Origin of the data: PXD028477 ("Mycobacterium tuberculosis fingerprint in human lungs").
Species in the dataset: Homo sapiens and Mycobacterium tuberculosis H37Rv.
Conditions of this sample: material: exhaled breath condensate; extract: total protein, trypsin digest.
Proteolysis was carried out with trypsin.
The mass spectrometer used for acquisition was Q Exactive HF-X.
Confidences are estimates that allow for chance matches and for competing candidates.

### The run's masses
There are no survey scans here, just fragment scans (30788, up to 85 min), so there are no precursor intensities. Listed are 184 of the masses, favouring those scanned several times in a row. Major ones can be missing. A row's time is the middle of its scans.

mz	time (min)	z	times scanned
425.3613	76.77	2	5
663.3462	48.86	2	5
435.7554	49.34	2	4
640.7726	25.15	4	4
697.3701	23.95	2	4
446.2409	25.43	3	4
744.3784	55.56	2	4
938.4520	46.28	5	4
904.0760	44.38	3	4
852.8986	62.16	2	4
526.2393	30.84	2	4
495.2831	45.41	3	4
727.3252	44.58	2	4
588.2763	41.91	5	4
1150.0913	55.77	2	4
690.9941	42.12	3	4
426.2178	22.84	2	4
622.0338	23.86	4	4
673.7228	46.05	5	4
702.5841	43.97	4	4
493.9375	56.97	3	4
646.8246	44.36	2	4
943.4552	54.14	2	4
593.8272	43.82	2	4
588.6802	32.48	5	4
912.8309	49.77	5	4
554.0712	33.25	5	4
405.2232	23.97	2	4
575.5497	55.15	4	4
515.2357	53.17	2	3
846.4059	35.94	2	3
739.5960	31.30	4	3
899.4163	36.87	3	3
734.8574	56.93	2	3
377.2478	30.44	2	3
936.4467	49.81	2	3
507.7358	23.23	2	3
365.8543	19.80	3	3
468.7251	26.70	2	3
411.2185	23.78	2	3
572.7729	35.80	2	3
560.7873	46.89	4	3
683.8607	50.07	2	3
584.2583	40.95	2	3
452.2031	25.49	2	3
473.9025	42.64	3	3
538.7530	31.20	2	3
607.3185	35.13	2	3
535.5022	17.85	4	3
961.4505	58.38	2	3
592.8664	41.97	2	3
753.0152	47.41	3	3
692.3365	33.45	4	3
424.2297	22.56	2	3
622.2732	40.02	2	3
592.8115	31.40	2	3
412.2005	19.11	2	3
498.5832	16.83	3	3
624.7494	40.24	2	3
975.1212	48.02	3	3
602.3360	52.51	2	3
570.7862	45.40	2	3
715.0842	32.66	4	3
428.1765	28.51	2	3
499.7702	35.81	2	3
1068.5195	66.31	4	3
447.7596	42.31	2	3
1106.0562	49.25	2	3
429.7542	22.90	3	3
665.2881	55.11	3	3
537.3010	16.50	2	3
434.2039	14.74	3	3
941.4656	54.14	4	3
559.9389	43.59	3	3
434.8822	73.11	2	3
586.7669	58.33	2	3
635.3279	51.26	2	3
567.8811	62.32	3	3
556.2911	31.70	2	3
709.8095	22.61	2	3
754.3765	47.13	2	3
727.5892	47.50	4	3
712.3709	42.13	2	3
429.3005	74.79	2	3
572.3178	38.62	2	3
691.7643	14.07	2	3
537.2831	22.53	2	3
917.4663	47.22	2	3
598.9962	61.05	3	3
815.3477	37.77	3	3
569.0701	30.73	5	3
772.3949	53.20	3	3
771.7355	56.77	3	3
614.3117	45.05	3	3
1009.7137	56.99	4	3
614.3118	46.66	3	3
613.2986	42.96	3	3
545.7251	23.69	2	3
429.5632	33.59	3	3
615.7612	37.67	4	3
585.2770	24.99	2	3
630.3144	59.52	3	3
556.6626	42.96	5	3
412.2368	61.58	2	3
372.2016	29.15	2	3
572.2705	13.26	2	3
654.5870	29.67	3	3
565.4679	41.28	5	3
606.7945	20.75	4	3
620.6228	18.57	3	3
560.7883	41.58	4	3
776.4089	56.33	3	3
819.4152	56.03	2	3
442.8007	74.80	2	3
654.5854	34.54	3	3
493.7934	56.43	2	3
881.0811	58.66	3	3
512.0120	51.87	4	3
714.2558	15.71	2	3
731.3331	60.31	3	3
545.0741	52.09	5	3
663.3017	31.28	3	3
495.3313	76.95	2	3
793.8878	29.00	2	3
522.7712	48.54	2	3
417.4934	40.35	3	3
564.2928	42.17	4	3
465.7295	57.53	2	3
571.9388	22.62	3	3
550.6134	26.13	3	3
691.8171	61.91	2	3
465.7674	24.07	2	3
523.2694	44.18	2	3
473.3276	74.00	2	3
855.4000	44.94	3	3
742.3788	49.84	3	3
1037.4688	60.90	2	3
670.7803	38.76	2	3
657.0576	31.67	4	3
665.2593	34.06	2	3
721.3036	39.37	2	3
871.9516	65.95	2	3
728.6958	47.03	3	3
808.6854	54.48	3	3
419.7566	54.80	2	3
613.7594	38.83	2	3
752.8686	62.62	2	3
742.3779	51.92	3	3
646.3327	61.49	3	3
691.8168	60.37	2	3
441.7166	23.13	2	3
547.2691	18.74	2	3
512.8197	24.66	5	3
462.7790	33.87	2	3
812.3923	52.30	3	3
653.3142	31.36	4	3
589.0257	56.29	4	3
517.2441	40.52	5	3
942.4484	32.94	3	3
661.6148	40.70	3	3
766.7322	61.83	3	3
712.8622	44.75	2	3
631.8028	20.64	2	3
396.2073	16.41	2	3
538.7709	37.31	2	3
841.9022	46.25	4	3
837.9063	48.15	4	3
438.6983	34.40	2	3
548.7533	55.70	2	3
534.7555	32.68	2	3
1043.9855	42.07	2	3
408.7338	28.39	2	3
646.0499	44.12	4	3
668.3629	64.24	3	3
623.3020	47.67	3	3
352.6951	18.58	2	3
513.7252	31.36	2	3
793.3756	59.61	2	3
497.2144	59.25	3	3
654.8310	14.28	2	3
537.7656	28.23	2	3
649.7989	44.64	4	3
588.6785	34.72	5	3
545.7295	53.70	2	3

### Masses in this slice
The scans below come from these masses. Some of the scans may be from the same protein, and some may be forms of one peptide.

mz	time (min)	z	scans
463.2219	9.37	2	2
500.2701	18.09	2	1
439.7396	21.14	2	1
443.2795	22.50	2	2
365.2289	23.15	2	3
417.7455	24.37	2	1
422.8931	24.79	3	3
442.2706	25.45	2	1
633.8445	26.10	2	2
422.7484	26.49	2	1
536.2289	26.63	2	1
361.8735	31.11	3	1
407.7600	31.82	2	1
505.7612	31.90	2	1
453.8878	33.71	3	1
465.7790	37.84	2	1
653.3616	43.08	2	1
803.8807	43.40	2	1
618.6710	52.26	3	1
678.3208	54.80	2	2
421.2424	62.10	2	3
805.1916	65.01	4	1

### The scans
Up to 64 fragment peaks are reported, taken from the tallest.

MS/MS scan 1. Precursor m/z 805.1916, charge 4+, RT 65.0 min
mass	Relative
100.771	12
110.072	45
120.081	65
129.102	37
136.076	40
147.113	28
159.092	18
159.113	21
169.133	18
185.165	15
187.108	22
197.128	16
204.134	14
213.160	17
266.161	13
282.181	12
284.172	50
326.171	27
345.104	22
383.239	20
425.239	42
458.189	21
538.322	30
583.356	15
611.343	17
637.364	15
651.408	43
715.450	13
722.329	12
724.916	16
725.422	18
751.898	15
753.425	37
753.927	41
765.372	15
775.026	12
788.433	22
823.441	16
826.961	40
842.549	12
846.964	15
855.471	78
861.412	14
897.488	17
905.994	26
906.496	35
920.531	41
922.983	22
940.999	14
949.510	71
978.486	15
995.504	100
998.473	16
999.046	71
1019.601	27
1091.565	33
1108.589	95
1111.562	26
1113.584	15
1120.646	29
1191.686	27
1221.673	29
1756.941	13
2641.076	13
Annotated peaks:
* 147.113 = y_1 +K
* 284.172 = y_2 +H
* 383.239 = y_3 +V
* 583.356 = y_5 +TV
* 920.531 = y_8 +HVT
* 1019.601 = y_9 +V
* 1120.646 = y_10 +T
* 1191.686 = y_11 +A
* 724.916 = y_14(2+) +SGL
* 753.425 = y_15(2+) +G
* 826.961 = y_16(2+) +F
* 855.471 = y_17(2+) +G
* 905.994 = y_18(2+) +T
* 949.510 = y_19(2+) +S
* 999.046 = y_20(2+) +V
* 197.128 = b_2 +PV
* 326.171 = b_3 +E
* 425.239 = b_4 +V
* 538.322 = b_5 +L
* 651.408 = b_6 +L
* 995.504 = b_9 +NDD
* 1108.589 = b_10 +L
* 1221.673 = b_11 +I
* 129.102 = y_1-H2O
* 266.161 = y_2-H2O
* 846.964 = y_17-NH3(2+)
* 897.488 = y_18-NH3(2+)
* 940.999 = y_19-NH3(2+)
* 978.486 = b_9-NH3
* 1091.565 = b_10-NH3
* 169.133 = a_2
* 159.113 = VS-CO internal
* 185.165 = VL-CO internal
* 187.108 = VS internal
* 213.160 = VL internal
* 345.104 = NDD internal
* 458.189 = LNDD internal
* 110.072 = imm H
* 120.081 = imm F
* 725.422 = y_14(2+) isotope
* 753.927 = y_15(2+) isotope
* 906.496 = y_18(2+) isotope
Putative peptide: PVEVLLNDDLIVSTGFGSGLATVHVTTVVHK
Match confidence: high

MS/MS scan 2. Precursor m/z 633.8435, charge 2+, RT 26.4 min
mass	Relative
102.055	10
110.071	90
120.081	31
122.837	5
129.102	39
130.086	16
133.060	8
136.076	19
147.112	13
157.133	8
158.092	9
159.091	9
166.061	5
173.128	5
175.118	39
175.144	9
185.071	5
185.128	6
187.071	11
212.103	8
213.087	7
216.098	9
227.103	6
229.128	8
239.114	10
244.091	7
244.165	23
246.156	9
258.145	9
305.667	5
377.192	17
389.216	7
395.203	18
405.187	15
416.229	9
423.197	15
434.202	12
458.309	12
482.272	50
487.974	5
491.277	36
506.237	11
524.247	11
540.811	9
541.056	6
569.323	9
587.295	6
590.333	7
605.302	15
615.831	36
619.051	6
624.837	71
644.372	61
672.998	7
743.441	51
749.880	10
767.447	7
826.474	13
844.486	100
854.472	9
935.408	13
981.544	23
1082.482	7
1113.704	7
Annotated peaks:
* 175.118 = y_1 +R
* 246.156 = y_2 +A
* 458.309 = y_4 +LV
* 644.372 = y_6 +GE
* 743.441 = y_7 +V
* 844.486 = y_8 +T
* 981.544 = y_9 +H
* 491.277 = y_9(2+)
* 540.811 = y_10(2+) +V
* 569.323 = y_11(2+) +G
* 187.071 = b_2 +EG
* 423.197 = b_4 +VH
* 524.247 = b_5 +T
* 405.187 = b_8(2+) +VGE
* 158.092 = y_1-NH3
* 229.128 = y_2-NH3
* 826.474 = y_8-H2O
* 482.272 = y_9-H2O(2+)
* 506.237 = b_5-H2O
* 605.302 = b_6-H2O
* 102.055 = a_1
* 258.145 = a_3
* 395.203 = a_4
* 624.837 = p-H2O(2+)
* 239.114 = HT internal
* 110.071 = imm H
Putative peptide: EGVHTVGELVAR
Match confidence: high

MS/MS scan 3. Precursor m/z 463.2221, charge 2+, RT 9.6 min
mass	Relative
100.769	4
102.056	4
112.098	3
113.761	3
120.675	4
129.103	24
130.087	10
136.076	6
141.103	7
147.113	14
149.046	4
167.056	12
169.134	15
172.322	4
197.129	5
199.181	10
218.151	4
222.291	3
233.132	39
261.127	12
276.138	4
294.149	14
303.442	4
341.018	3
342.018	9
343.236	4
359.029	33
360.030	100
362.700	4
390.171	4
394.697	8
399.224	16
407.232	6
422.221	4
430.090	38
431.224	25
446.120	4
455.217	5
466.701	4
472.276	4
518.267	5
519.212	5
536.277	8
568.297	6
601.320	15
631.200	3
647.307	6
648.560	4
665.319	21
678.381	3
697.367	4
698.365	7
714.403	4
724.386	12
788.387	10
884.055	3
Annotated peaks:
* 147.113 = y_1 +K
* 294.149 = y_2 +M(ox)
* 407.232 = y_3 +I
* 536.277 = y_4 +E
* 665.319 = y_5 +E
* 261.127 = b_2 +M(ox)L
* 390.171 = b_3 +E
* 519.212 = b_4 +E
* 129.103 = y_1-H2O
* 130.087 = y_1-NH3
* 276.138 = y_2-H2O
* 343.236 = y_3-CH4SO
* 472.276 = y_4-CH4SO
* 518.267 = y_4-H2O
* 601.320 = y_5-CH4SO
* 647.307 = y_5-H2O
* 714.403 = y_6-CH4SO
* 197.129 = b_2-CH4SO
* 455.217 = b_4-CH4SO
* 568.297 = b_5-CH4SO
* 233.132 = a_2
* 431.224 = p-CH4SO(2+)
* 102.056 = imm E
Putative peptide: M(ox)LEEIM(ox)K
Match confidence: high

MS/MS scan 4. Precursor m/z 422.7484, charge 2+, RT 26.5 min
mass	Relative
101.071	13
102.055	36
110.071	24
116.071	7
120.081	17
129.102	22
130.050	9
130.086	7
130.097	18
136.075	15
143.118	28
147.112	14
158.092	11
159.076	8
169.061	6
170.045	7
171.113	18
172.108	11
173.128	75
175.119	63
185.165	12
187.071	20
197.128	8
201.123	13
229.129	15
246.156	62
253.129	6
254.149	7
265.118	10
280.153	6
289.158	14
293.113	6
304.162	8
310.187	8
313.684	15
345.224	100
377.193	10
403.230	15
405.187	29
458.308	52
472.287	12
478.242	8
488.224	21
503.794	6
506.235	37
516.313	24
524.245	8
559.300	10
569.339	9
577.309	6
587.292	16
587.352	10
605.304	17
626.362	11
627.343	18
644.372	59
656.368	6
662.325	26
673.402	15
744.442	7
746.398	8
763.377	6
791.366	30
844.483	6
Against scan 2, the neutral mass is about 422.19 Da lighter. The peaks in common include that scan's y_1, y_2, y_4 and y_6.
Annotated peaks:
* 175.119 = y_1 +R
* 246.156 = y_2 +A
* 345.224 = y_3 +V
* 458.308 = y_4 +L
* 587.352 = y_5 +E
* 644.372 = y_6 +G
* 201.123 = b_2 +TV
* 158.092 = y_1-NH3
* 229.129 = y_2-NH3
* 569.339 = y_5-H2O
* 626.362 = y_6-H2O
* 627.343 = y_6-NH3
* 313.684 = y_6-H2O(2+)
* 173.128 = a_2
* 844.483 = p
* 143.118 = VA-CO internal
* 159.076 = GE-CO internal
* 169.061 = GE-H2O internal
* 171.113 = VA internal
* 187.071 = GE internal
* 102.055 = imm E
Putative peptide: TVGELVAR
Match confidence: high

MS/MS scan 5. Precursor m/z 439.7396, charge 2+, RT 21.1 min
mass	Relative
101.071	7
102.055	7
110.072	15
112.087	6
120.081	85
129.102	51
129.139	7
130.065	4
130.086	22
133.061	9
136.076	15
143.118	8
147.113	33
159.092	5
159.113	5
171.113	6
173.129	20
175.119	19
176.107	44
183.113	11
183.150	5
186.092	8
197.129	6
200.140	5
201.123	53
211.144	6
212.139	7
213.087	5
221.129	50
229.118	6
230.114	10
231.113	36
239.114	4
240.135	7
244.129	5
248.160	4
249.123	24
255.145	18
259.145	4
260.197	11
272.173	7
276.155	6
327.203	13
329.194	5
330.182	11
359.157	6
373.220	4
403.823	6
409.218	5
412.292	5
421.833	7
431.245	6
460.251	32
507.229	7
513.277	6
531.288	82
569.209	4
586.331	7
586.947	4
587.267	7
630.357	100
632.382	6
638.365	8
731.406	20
Annotated peaks:
* 175.119 = y_1 +R
* 272.173 = y_2 +P
* 373.220 = y_3 +T
* 460.251 = y_4 +S
* 531.288 = y_5 +A
* 630.357 = y_6 +V
* 731.406 = y_7 +T
* 249.123 = b_2 +FT
* 255.145 = y_2-NH3
* 513.277 = y_5-H2O
* 231.113 = b_2-H2O
* 330.182 = b_3-H2O
* 221.129 = a_2
* 143.118 = VA-CO internal
* 171.113 = VA internal
* 173.129 = TV-CO internal
* 183.113 = TV-H2O internal
* 201.123 = TV internal
* 112.087 = imm R-NH3
* 120.081 = imm F
Putative peptide: FTVASTPR
Match confidence: high

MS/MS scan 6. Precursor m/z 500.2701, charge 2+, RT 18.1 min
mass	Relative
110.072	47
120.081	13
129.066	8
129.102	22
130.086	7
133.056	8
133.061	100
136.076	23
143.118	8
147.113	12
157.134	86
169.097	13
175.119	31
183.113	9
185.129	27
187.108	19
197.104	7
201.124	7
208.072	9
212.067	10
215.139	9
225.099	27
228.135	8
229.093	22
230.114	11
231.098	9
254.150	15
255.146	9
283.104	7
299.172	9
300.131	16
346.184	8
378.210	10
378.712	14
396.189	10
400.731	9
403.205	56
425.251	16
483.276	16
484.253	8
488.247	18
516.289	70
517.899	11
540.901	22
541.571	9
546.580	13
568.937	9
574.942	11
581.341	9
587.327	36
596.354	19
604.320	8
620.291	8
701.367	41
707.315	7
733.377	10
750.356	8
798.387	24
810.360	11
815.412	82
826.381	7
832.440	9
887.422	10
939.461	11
Annotated peaks:
* 175.119 = y_1 +R
* 346.184 = y_3 +GN
* 403.205 = y_4 +G
* 516.289 = y_5 +L
* 587.327 = y_6 +A
* 701.367 = y_7 +N
* 815.412 = y_8 +N
* 185.129 = b_2 +AI
* 299.172 = b_3 +N
* 484.253 = b_5 +NA
* 798.387 = y_8-NH3
* 396.189 = b_4-NH3
* 157.134 = a_2
* 228.135 = LGG internal
* 229.093 = GGN internal
* 300.131 = NNA internal
Putative peptide: AINNALGGNR
Match confidence: high

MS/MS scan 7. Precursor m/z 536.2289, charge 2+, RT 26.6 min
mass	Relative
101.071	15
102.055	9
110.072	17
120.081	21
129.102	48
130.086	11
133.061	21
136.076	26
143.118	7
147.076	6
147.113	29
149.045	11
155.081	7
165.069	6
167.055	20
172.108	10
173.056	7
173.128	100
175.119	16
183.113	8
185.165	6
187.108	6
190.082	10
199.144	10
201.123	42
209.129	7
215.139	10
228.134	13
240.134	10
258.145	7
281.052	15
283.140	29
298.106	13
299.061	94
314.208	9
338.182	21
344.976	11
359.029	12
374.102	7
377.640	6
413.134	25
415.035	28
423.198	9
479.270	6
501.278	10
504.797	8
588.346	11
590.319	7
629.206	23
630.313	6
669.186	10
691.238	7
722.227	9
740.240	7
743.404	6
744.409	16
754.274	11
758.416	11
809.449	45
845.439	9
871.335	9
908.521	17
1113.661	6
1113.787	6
Annotated peaks:
* 147.113 = y_1 +K
* 298.106 = y_2 +C(triox)
* 413.134 = y_3 +D
* 629.206 = y_5 +SE
* 871.335 = y_7 +LE
* 201.123 = b_2 +SL
* 314.208 = b_3 +L
* 129.102 = y_1-H2O
* 130.086 = y_1-NH3
* 740.240 = y_6-H2O
* 183.113 = b_2-H2O
* 173.128 = a_2
* 102.055 = imm E
Putative peptide: SLLESEDC(triox)K
Match confidence: fairly high

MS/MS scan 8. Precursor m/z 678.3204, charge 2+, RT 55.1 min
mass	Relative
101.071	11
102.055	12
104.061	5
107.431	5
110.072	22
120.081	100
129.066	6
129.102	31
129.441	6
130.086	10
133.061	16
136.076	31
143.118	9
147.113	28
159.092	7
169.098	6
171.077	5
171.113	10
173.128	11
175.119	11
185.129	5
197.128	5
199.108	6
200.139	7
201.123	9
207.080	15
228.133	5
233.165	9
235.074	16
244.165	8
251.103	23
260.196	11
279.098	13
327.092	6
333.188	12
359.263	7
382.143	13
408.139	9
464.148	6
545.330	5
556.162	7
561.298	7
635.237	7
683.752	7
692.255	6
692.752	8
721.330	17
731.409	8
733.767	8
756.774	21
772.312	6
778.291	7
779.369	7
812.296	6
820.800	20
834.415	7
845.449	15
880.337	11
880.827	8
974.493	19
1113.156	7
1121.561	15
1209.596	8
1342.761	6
Annotated peaks:
* 147.113 = y_1 +K
* 260.196 = y_2 +L
* 359.263 = y_3 +V
* 545.330 = y_5 +DA
* 731.409 = y_6 +W
* 845.449 = y_7 +N
* 974.493 = y_8 +E
* 1121.561 = y_9 +F
* 235.074 = b_2 +M(ox)S
* 382.143 = b_3 +F
* 129.102 = y_1-H2O
* 130.086 = y_1-NH3
* 171.077 = b_2-CH4SO
* 207.080 = a_2
* 102.055 = imm E
* 120.081 = imm F
* 159.092 = imm W
Putative peptide: M(ox)SFENWDAVLK
Match confidence: high
Likely interfering peptide: DYELLC(cam)LDGTR [z=2] - y_1 175.119, b_2 279.098, y_3 333.188, b_3 408.139, y_5 561.298, y_6 721.330, y_7 834.415

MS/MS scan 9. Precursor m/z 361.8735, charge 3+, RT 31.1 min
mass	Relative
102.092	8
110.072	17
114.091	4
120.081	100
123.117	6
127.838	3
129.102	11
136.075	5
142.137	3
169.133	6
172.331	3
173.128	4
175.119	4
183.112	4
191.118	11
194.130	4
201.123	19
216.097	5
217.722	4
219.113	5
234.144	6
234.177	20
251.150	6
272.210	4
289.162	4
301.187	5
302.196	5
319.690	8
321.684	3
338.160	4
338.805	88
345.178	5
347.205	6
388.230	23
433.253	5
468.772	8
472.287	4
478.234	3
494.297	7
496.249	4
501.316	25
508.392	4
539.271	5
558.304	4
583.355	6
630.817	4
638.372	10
Annotated peaks:
* 175.119 = y_1 +R
* 289.162 = y_3 +GG
* 388.230 = y_4 +V
* 501.316 = y_5 +I
* 638.372 = y_6 +H
* 319.690 = y_6(2+)
* 433.253 = y_9(2+) +GGL
* 468.772 = y_10(2+) +A
* 219.113 = b_2 +FA
* 191.118 = a_2
* 251.150 = LH internal
* 110.072 = imm H
* 120.081 = imm F
Putative peptide: FAGGLHIVGGR
Match confidence: high

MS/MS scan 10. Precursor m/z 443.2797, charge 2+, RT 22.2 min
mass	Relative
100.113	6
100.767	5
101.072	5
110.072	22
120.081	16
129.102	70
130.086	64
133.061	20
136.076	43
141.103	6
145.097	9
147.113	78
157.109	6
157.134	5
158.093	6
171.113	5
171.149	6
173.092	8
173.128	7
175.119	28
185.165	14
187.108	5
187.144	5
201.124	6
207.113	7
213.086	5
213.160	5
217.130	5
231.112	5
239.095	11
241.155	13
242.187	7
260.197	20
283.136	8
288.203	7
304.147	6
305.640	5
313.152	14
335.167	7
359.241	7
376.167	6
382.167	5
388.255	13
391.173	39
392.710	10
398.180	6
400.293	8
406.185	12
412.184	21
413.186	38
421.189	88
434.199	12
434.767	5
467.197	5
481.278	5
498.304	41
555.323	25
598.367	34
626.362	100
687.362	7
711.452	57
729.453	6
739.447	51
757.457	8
Annotated peaks:
* 147.113 = y_1 +K
* 260.197 = y_2 +L
* 388.255 = y_4 +GA
* 729.453 = y_7 +DLL
* 498.304 = b_4
* 555.323 = b_5 +G
* 626.362 = b_6 +A
* 739.447 = b_7 +L
* 129.102 = y_1-H2O
* 130.086 = y_1-NH3
* 242.187 = y_2-H2O
* 481.278 = b_4-NH3
* 598.367 = a_6
* 711.452 = a_7
* 434.767 = p-NH3(2+)
Putative peptide: RDLLGALK
Match confidence: very low
Lower-ranked matches: RLLDGALK [very low]; RLIDGALK [very low]

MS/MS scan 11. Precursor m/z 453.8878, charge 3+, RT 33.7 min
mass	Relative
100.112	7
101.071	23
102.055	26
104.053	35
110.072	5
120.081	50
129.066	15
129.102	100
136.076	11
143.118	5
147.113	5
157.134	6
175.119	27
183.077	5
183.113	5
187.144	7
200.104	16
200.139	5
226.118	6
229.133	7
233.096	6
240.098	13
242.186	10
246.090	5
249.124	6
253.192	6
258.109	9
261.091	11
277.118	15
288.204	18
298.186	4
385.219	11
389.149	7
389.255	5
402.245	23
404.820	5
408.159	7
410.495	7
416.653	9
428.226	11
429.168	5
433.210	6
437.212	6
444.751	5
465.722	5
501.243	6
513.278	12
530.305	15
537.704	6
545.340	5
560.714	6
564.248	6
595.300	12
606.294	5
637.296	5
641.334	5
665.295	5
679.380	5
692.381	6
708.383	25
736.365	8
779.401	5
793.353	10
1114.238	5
Annotated peaks:
* 175.119 = y_1 +R
* 637.296 = y_5
* 736.365 = y_6 +V
* 437.212 = y_7(2+) +H
* 465.722 = y_8(2+) +G
* 501.243 = y_9(2+) +A
* 246.090 = b_2 +MN
* 606.294 = y_11-NH3(2+)
* 102.055 = imm E
* 104.053 = imm M
* 110.072 = imm H
* 120.081 = imm F
Putative peptide: MNLAGHVEEFGR
Match confidence: high

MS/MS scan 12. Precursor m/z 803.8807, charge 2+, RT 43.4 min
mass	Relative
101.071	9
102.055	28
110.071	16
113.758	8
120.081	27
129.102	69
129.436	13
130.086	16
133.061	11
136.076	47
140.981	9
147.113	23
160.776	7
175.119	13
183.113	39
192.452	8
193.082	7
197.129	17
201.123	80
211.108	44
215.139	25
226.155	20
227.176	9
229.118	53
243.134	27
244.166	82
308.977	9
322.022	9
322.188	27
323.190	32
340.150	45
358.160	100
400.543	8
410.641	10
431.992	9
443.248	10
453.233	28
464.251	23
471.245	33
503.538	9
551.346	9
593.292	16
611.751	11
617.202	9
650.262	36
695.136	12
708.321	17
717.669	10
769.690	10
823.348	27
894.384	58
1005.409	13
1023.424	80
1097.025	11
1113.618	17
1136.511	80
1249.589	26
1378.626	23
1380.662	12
Annotated peaks:
* 147.113 = y_1 +K
* 244.166 = y_2 +P
* 464.251 = y_4 +GY
* 593.292 = y_5 +E
* 708.321 = y_6 +D
* 823.348 = y_7 +D
* 894.384 = y_8 +A
* 1023.424 = y_9 +E
* 1136.511 = y_10 +L
* 1249.589 = y_11 +I
* 1378.626 = y_12 +E
* 229.118 = b_2 +EV
* 358.160 = b_3 +E
* 471.245 = b_4 +I
* 129.102 = y_1-H2O
* 130.086 = y_1-NH3
* 226.155 = y_2-H2O
* 1005.409 = y_9-H2O
* 211.108 = b_2-H2O
* 340.150 = b_3-H2O
* 453.233 = b_4-H2O
* 102.055 = a_1
* 201.123 = a_2
* 443.248 = a_4
* 215.139 = EI-CO internal
* 227.176 = IL internal
* 243.134 = EI internal
* 136.076 = imm Y
Putative peptide: EVEILEADDEGYPK
Match confidence: high

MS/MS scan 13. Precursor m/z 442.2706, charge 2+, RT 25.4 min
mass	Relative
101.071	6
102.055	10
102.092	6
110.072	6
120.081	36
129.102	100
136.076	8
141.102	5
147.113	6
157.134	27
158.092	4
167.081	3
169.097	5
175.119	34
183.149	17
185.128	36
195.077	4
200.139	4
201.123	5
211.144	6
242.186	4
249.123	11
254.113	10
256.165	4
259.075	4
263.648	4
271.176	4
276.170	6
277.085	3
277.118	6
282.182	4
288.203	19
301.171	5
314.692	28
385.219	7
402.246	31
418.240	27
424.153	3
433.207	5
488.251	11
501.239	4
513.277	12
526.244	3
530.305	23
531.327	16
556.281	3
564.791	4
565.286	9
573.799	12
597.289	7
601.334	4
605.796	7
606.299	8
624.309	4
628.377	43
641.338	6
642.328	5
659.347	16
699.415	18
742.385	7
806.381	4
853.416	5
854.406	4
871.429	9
Annotated peaks:
* 175.119 = y_1 +R
* 276.170 = y_2 +T
* 418.240 = y_4 +AA
* 531.327 = y_5 +I
* 628.377 = y_6 +P
* 314.692 = y_6(2+)
* 699.415 = y_7 +A
* 185.128 = b_2 +AL
* 256.165 = b_3 +A
* 158.092 = y_1-NH3
* 157.134 = a_2
* 282.182 = LAP internal
Putative peptide: ALAPIAATR
Match confidence: high

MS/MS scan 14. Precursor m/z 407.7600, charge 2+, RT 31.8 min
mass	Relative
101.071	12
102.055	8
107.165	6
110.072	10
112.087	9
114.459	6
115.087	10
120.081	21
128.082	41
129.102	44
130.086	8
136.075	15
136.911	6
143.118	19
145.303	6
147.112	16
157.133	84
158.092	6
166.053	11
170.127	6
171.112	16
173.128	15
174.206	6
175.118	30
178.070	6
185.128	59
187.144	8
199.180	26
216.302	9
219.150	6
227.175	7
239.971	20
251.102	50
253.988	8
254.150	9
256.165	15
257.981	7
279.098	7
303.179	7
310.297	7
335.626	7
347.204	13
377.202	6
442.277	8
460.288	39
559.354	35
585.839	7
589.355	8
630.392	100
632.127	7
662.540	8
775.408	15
Annotated peaks:
* 175.118 = y_1 +R
* 347.204 = y_3 +TA
* 460.288 = y_4 +L
* 559.354 = y_5 +V
* 630.392 = y_6 +A
* 185.128 = b_2 +AL
* 256.165 = b_3 +A
* 158.092 = y_1-NH3
* 442.277 = y_4-H2O
* 157.133 = a_2
* 143.118 = AV-CO internal
* 171.112 = AV internal
* 112.087 = imm R-NH3
Putative peptide: ALAVLTAR
Match confidence: high

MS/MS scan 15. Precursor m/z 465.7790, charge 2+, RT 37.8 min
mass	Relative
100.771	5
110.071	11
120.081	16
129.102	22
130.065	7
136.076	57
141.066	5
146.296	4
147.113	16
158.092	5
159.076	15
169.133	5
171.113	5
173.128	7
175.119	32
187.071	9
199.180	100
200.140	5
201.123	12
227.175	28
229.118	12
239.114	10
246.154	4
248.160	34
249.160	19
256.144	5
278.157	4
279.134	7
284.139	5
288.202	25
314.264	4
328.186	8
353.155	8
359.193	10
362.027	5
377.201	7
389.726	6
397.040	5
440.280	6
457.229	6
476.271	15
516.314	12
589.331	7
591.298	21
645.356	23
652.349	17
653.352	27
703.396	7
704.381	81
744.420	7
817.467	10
Annotated peaks:
* 147.113 = y_1 +K
* 248.160 = y_2 +T
* 377.201 = y_3 +E
* 476.271 = y_4 +V
* 591.298 = y_5 +D
* 704.381 = y_6 +L
* 817.467 = y_7 +I
* 227.175 = b_2 +LI
* 129.102 = y_1-H2O
* 359.193 = y_3-H2O
* 199.180 = a_2
* 201.123 = LD-CO internal
* 229.118 = LD internal
* 328.186 = LDV internal
* 457.229 = LDVE internal
Putative peptide: LILDVETK
Match confidence: high

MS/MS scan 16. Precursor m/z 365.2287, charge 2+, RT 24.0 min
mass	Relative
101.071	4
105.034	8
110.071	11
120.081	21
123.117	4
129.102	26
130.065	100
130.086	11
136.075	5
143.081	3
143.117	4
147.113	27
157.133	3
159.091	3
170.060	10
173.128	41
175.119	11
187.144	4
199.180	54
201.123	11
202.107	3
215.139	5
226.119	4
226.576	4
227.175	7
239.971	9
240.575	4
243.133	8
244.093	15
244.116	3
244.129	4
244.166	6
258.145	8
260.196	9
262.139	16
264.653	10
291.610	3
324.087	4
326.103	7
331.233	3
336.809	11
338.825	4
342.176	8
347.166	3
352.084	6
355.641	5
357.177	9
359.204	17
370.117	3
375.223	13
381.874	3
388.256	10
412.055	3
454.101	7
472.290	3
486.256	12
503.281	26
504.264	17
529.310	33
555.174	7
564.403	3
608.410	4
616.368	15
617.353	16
Annotated peaks:
* 147.113 = y_1 +K
* 260.196 = y_2 +L
* 331.233 = y_3 +A
* 388.256 = y_4 +G
* 503.281 = y_5 +D
* 616.368 = y_6 +I
* 227.175 = b_2 +LI
* 129.102 = y_1-H2O
* 130.086 = y_1-NH3
* 486.256 = y_5-NH3
* 199.180 = a_2
* 244.093 = DGA internal
* 357.177 = IDGA internal
Putative peptide: LIDGALK
Match confidence: fairly high
Likely interfering peptide: SLGIPSR [z=2] - y_1 175.119, b_2 201.123, b_3 258.145, y_3 359.204, y_4 472.290, y_5 529.310

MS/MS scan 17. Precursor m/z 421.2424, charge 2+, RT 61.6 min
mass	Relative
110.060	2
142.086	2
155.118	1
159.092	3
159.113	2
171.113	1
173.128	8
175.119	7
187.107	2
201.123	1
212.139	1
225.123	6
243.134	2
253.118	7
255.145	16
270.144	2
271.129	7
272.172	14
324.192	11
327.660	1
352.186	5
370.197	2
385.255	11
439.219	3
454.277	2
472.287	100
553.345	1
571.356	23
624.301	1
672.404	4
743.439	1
Annotated peaks:
* 175.119 = y_1 +R
* 272.172 = y_2 +P
* 385.255 = y_3 +L
* 243.134 = b_2 +EL
* 255.145 = y_2-NH3
* 225.123 = b_2-H2O
* 324.192 = b_3-H2O
* 439.219 = b_4-H2O
Putative peptide: ELVDLPR
Match confidence: fairly high

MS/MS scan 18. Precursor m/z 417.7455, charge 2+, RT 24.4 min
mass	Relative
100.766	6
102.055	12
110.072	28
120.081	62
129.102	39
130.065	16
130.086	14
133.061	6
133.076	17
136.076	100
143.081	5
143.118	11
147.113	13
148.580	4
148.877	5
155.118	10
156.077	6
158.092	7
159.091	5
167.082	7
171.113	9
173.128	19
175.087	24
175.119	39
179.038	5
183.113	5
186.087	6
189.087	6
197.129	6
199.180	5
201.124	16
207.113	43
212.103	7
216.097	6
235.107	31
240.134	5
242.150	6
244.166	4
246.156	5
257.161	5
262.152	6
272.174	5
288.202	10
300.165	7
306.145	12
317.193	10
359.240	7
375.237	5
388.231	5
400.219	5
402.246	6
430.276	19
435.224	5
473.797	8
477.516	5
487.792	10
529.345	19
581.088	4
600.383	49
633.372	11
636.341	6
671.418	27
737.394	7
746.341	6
Annotated peaks:
* 175.119 = y_1 +R
* 246.156 = y_2 +A
* 317.193 = y_3 +A
* 430.276 = y_4 +L
* 529.345 = y_5 +V
* 600.383 = y_6 +A
* 671.418 = y_7 +A
* 235.107 = b_2 +YA
* 306.145 = b_3 +A
* 158.092 = y_1-NH3
* 300.165 = y_3-NH3
* 207.113 = a_2
* 143.081 = AA internal
* 143.118 = AV-CO internal
* 171.113 = AV internal
* 242.150 = AAV internal
* 136.076 = imm Y
Putative peptide: YAAVLAAR
Match confidence: high

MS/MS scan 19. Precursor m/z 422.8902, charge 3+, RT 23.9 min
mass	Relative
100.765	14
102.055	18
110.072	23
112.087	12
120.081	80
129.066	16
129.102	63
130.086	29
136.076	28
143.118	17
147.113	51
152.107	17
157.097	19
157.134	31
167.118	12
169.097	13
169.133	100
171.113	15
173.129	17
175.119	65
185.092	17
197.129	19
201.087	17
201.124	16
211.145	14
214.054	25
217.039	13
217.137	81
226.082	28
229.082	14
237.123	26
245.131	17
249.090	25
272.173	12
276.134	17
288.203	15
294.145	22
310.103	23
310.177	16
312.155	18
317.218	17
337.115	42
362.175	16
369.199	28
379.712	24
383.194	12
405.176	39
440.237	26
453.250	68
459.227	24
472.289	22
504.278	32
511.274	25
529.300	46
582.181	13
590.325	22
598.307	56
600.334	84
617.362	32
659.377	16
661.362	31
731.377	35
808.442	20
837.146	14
Annotated peaks:
* 175.119 = y_1 +R
* 369.199 = y_3 +GH
* 440.237 = y_4 +A
* 511.274 = y_5 +A
* 598.307 = y_6 +S
* 808.442 = y_8 +PL
* 453.250 = y_9(2+) +P
* 249.090 = b_2 +TM(ox)
* 362.175 = b_3 +I
* 459.227 = b_4 +P
* 185.092 = b_2-CH4SO
* 110.072 = imm H
* 112.087 = imm R-NH3
Putative peptide: TM(ox)IPPLSAAGHR
Match confidence: fairly high

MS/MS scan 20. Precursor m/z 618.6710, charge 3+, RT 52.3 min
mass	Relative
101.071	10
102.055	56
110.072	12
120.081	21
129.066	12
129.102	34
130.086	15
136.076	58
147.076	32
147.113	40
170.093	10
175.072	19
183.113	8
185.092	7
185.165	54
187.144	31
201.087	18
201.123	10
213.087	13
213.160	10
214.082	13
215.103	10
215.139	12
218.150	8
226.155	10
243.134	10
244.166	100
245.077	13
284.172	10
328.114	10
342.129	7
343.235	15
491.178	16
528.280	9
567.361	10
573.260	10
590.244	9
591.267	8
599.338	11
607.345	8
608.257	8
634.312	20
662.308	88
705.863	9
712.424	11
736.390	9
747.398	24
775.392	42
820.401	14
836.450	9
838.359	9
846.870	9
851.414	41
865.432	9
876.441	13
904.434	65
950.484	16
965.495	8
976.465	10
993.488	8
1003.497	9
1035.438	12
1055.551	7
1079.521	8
Annotated peaks:
* 147.113 = y_1 +K
* 284.172 = y_2 +H
* 567.361 = y_5 +AIV
* 1055.551 = y_9
* 528.280 = y_9(2+)
* 599.338 = b_5
* 712.424 = b_6 +L
* 736.390 = b_13(2+)
* 129.102 = y_1-H2O
* 130.086 = y_1-NH3
* 102.055 = imm E
* 110.072 = imm H
* 120.081 = imm F
Putative peptide: KDELLLSPDEFAIVHK
Match confidence: fairly high

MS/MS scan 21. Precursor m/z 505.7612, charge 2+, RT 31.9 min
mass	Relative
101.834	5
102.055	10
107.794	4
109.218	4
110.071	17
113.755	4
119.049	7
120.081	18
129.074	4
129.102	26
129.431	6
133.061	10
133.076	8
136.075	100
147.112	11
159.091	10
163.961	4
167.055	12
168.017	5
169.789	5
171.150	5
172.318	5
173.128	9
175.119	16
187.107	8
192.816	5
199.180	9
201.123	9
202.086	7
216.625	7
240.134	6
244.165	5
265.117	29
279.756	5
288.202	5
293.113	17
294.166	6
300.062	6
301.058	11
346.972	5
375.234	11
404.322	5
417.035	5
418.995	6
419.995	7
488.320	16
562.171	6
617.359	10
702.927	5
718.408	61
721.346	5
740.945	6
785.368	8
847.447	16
Annotated peaks:
* 175.119 = y_1 +R
* 288.202 = y_2 +L
* 375.234 = y_3 +S
* 488.320 = y_4 +L
* 617.359 = y_5 +E
* 718.408 = y_6 +T
* 847.447 = y_7 +E
* 293.113 = b_2 +YE
* 265.117 = a_2
* 173.128 = LS-CO internal
* 201.123 = LS internal
* 102.055 = imm E
* 136.075 = imm Y
Putative peptide: YETELSLR
Match confidence: high

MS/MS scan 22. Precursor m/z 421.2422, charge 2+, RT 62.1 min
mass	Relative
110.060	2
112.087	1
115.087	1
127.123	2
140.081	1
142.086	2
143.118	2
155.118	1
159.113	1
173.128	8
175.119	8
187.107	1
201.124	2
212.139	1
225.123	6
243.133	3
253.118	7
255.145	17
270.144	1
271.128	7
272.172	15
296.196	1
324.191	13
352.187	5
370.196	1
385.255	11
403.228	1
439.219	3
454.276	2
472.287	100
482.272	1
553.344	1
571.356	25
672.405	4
Same precursor as scan 17. The peaks in common include that scan's b_2, y_1, y_2 and y_3.
Annotated peaks:
* 175.119 = y_1 +R
* 272.172 = y_2 +P
* 385.255 = y_3 +L
* 243.133 = b_2 +EL
* 255.145 = y_2-NH3
* 482.272 = y_4-H2O
* 225.123 = b_2-H2O
* 324.191 = b_3-H2O
* 439.219 = b_4-H2O
* 112.087 = imm R-NH3
Putative peptide: ELVDLPR
Match confidence: fairly high

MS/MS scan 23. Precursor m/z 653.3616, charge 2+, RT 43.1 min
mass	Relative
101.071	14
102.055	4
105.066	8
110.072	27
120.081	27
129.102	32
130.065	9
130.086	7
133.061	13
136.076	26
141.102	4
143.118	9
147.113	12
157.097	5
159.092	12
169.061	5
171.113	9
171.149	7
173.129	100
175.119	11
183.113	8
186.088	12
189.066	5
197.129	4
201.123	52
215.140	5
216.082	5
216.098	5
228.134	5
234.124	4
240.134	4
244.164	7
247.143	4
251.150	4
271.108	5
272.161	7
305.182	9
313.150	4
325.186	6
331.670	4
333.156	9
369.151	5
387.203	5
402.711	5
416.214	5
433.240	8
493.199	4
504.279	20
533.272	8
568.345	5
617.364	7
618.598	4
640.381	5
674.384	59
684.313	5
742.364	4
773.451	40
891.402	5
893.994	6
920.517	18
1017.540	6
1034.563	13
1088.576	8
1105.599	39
Annotated peaks:
* 147.113 = y_1 +K
* 305.182 = y_3 +GT
* 433.240 = y_4 +Q
* 504.279 = y_5 +A
* 617.364 = y_6 +L
* 674.384 = y_7 +G
* 773.451 = y_8 +V
* 920.517 = y_9 +F
* 1034.563 = y_10 +N
* 1105.599 = y_11 +A
* 201.123 = b_2 +TV
* 272.161 = b_3 +A
* 533.272 = b_5 +NF
* 129.102 = y_1-H2O
* 130.086 = y_1-NH3
* 416.214 = y_4-NH3
* 1017.540 = y_10-NH3
* 1088.576 = y_11-NH3
* 183.113 = b_2-H2O
* 173.129 = a_2
* 244.164 = a_3
* 143.118 = VA-CO internal
* 157.097 = VG internal
* 171.113 = VA internal
* 186.088 = AN internal
* 247.143 = FV internal
* 333.156 = ANF internal
* 101.071 = imm Q
* 120.081 = imm F
Putative peptide: TVANFVGLAQGTK
Match confidence: high

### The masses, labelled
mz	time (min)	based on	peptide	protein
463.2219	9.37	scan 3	M(ox)LEEIM(ox)K	FGG
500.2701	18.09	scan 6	AINNALGGNR	kasB
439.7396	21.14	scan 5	FTVASTPR	ssb
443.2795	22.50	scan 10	RDLLGALK (only a guess)	-
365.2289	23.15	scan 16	LIDGALK	TB16.3
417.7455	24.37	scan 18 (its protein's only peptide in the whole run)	YAAVLAAR	fadD6 (rests on one peptide)
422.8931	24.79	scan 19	TM(ox)IPPLSAAGHR	dhmA1
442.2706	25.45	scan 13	ALAPIAATR	Rv0148
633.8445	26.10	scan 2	EGVHTVGELVAR	rpoA
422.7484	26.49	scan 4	TVGELVAR	rpoA
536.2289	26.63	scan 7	SLLESEDC(triox)K	KRT33A (or a close relative)
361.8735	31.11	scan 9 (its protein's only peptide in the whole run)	FAGGLHIVGGR	whiA (rests on one peptide)
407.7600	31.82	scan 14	ALAVLTAR	purM
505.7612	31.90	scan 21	YETELSLR	KRT33A (or a close relative)
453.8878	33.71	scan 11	MNLAGHVEEFGR	purM
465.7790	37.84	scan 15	LILDVETK	rpoA
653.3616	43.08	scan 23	TVANFVGLAQGTK	ppiA
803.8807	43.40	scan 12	EVEILEADDEGYPK	TB16.3
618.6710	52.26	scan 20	KDELLLSPDEFAIVHK	rho
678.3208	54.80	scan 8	M(ox)SFENWDAVLK	Rv0148
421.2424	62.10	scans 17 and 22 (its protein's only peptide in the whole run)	ELVDLPR	pks5 (rests on one peptide)
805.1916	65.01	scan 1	PVEVLLNDDLIVSTGFGSGLATVHVTTVVHK	C5

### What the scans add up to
- Scans 2, 4 and 15: 3 peptides of DNA-directed RNA polymerase subunit alpha (rpoA, P9WGZ1, Mycobacterium tuberculosis). These scans cover residues 192-199 and 267-278 of its 347 residues.
- Scans 7 and 21: 2 peptides of Keratin, type I cuticular Ha3-I (KRT33A, O76009, Homo sapiens). These scans cover residues 145-152 and 358-366 of its 404 residues. Each could also come from a close relative.
- Scans 8 and 13: 2 peptides of Putative short-chain type dehydrogenase/reductase Rv0148 (Rv0148, P96825, Mycobacterium tuberculosis). These scans cover residues 111-121 and 191-199 of its 286 residues.
- Scans 11 and 14: 2 peptides of Phosphoribosylformylglycinamidine cyclo-ligase (purM, I6Y4V6, Mycobacterium tuberculosis). These scans cover residues 217-228 and 328-335 of its 364 residues.
- Scans 12 and 16: 2 peptides of Conserved protein TB16.3 (TB16.3, O53519, Mycobacterium tuberculosis). These scans cover residues 37-50 and 130-136 of its 144 residues.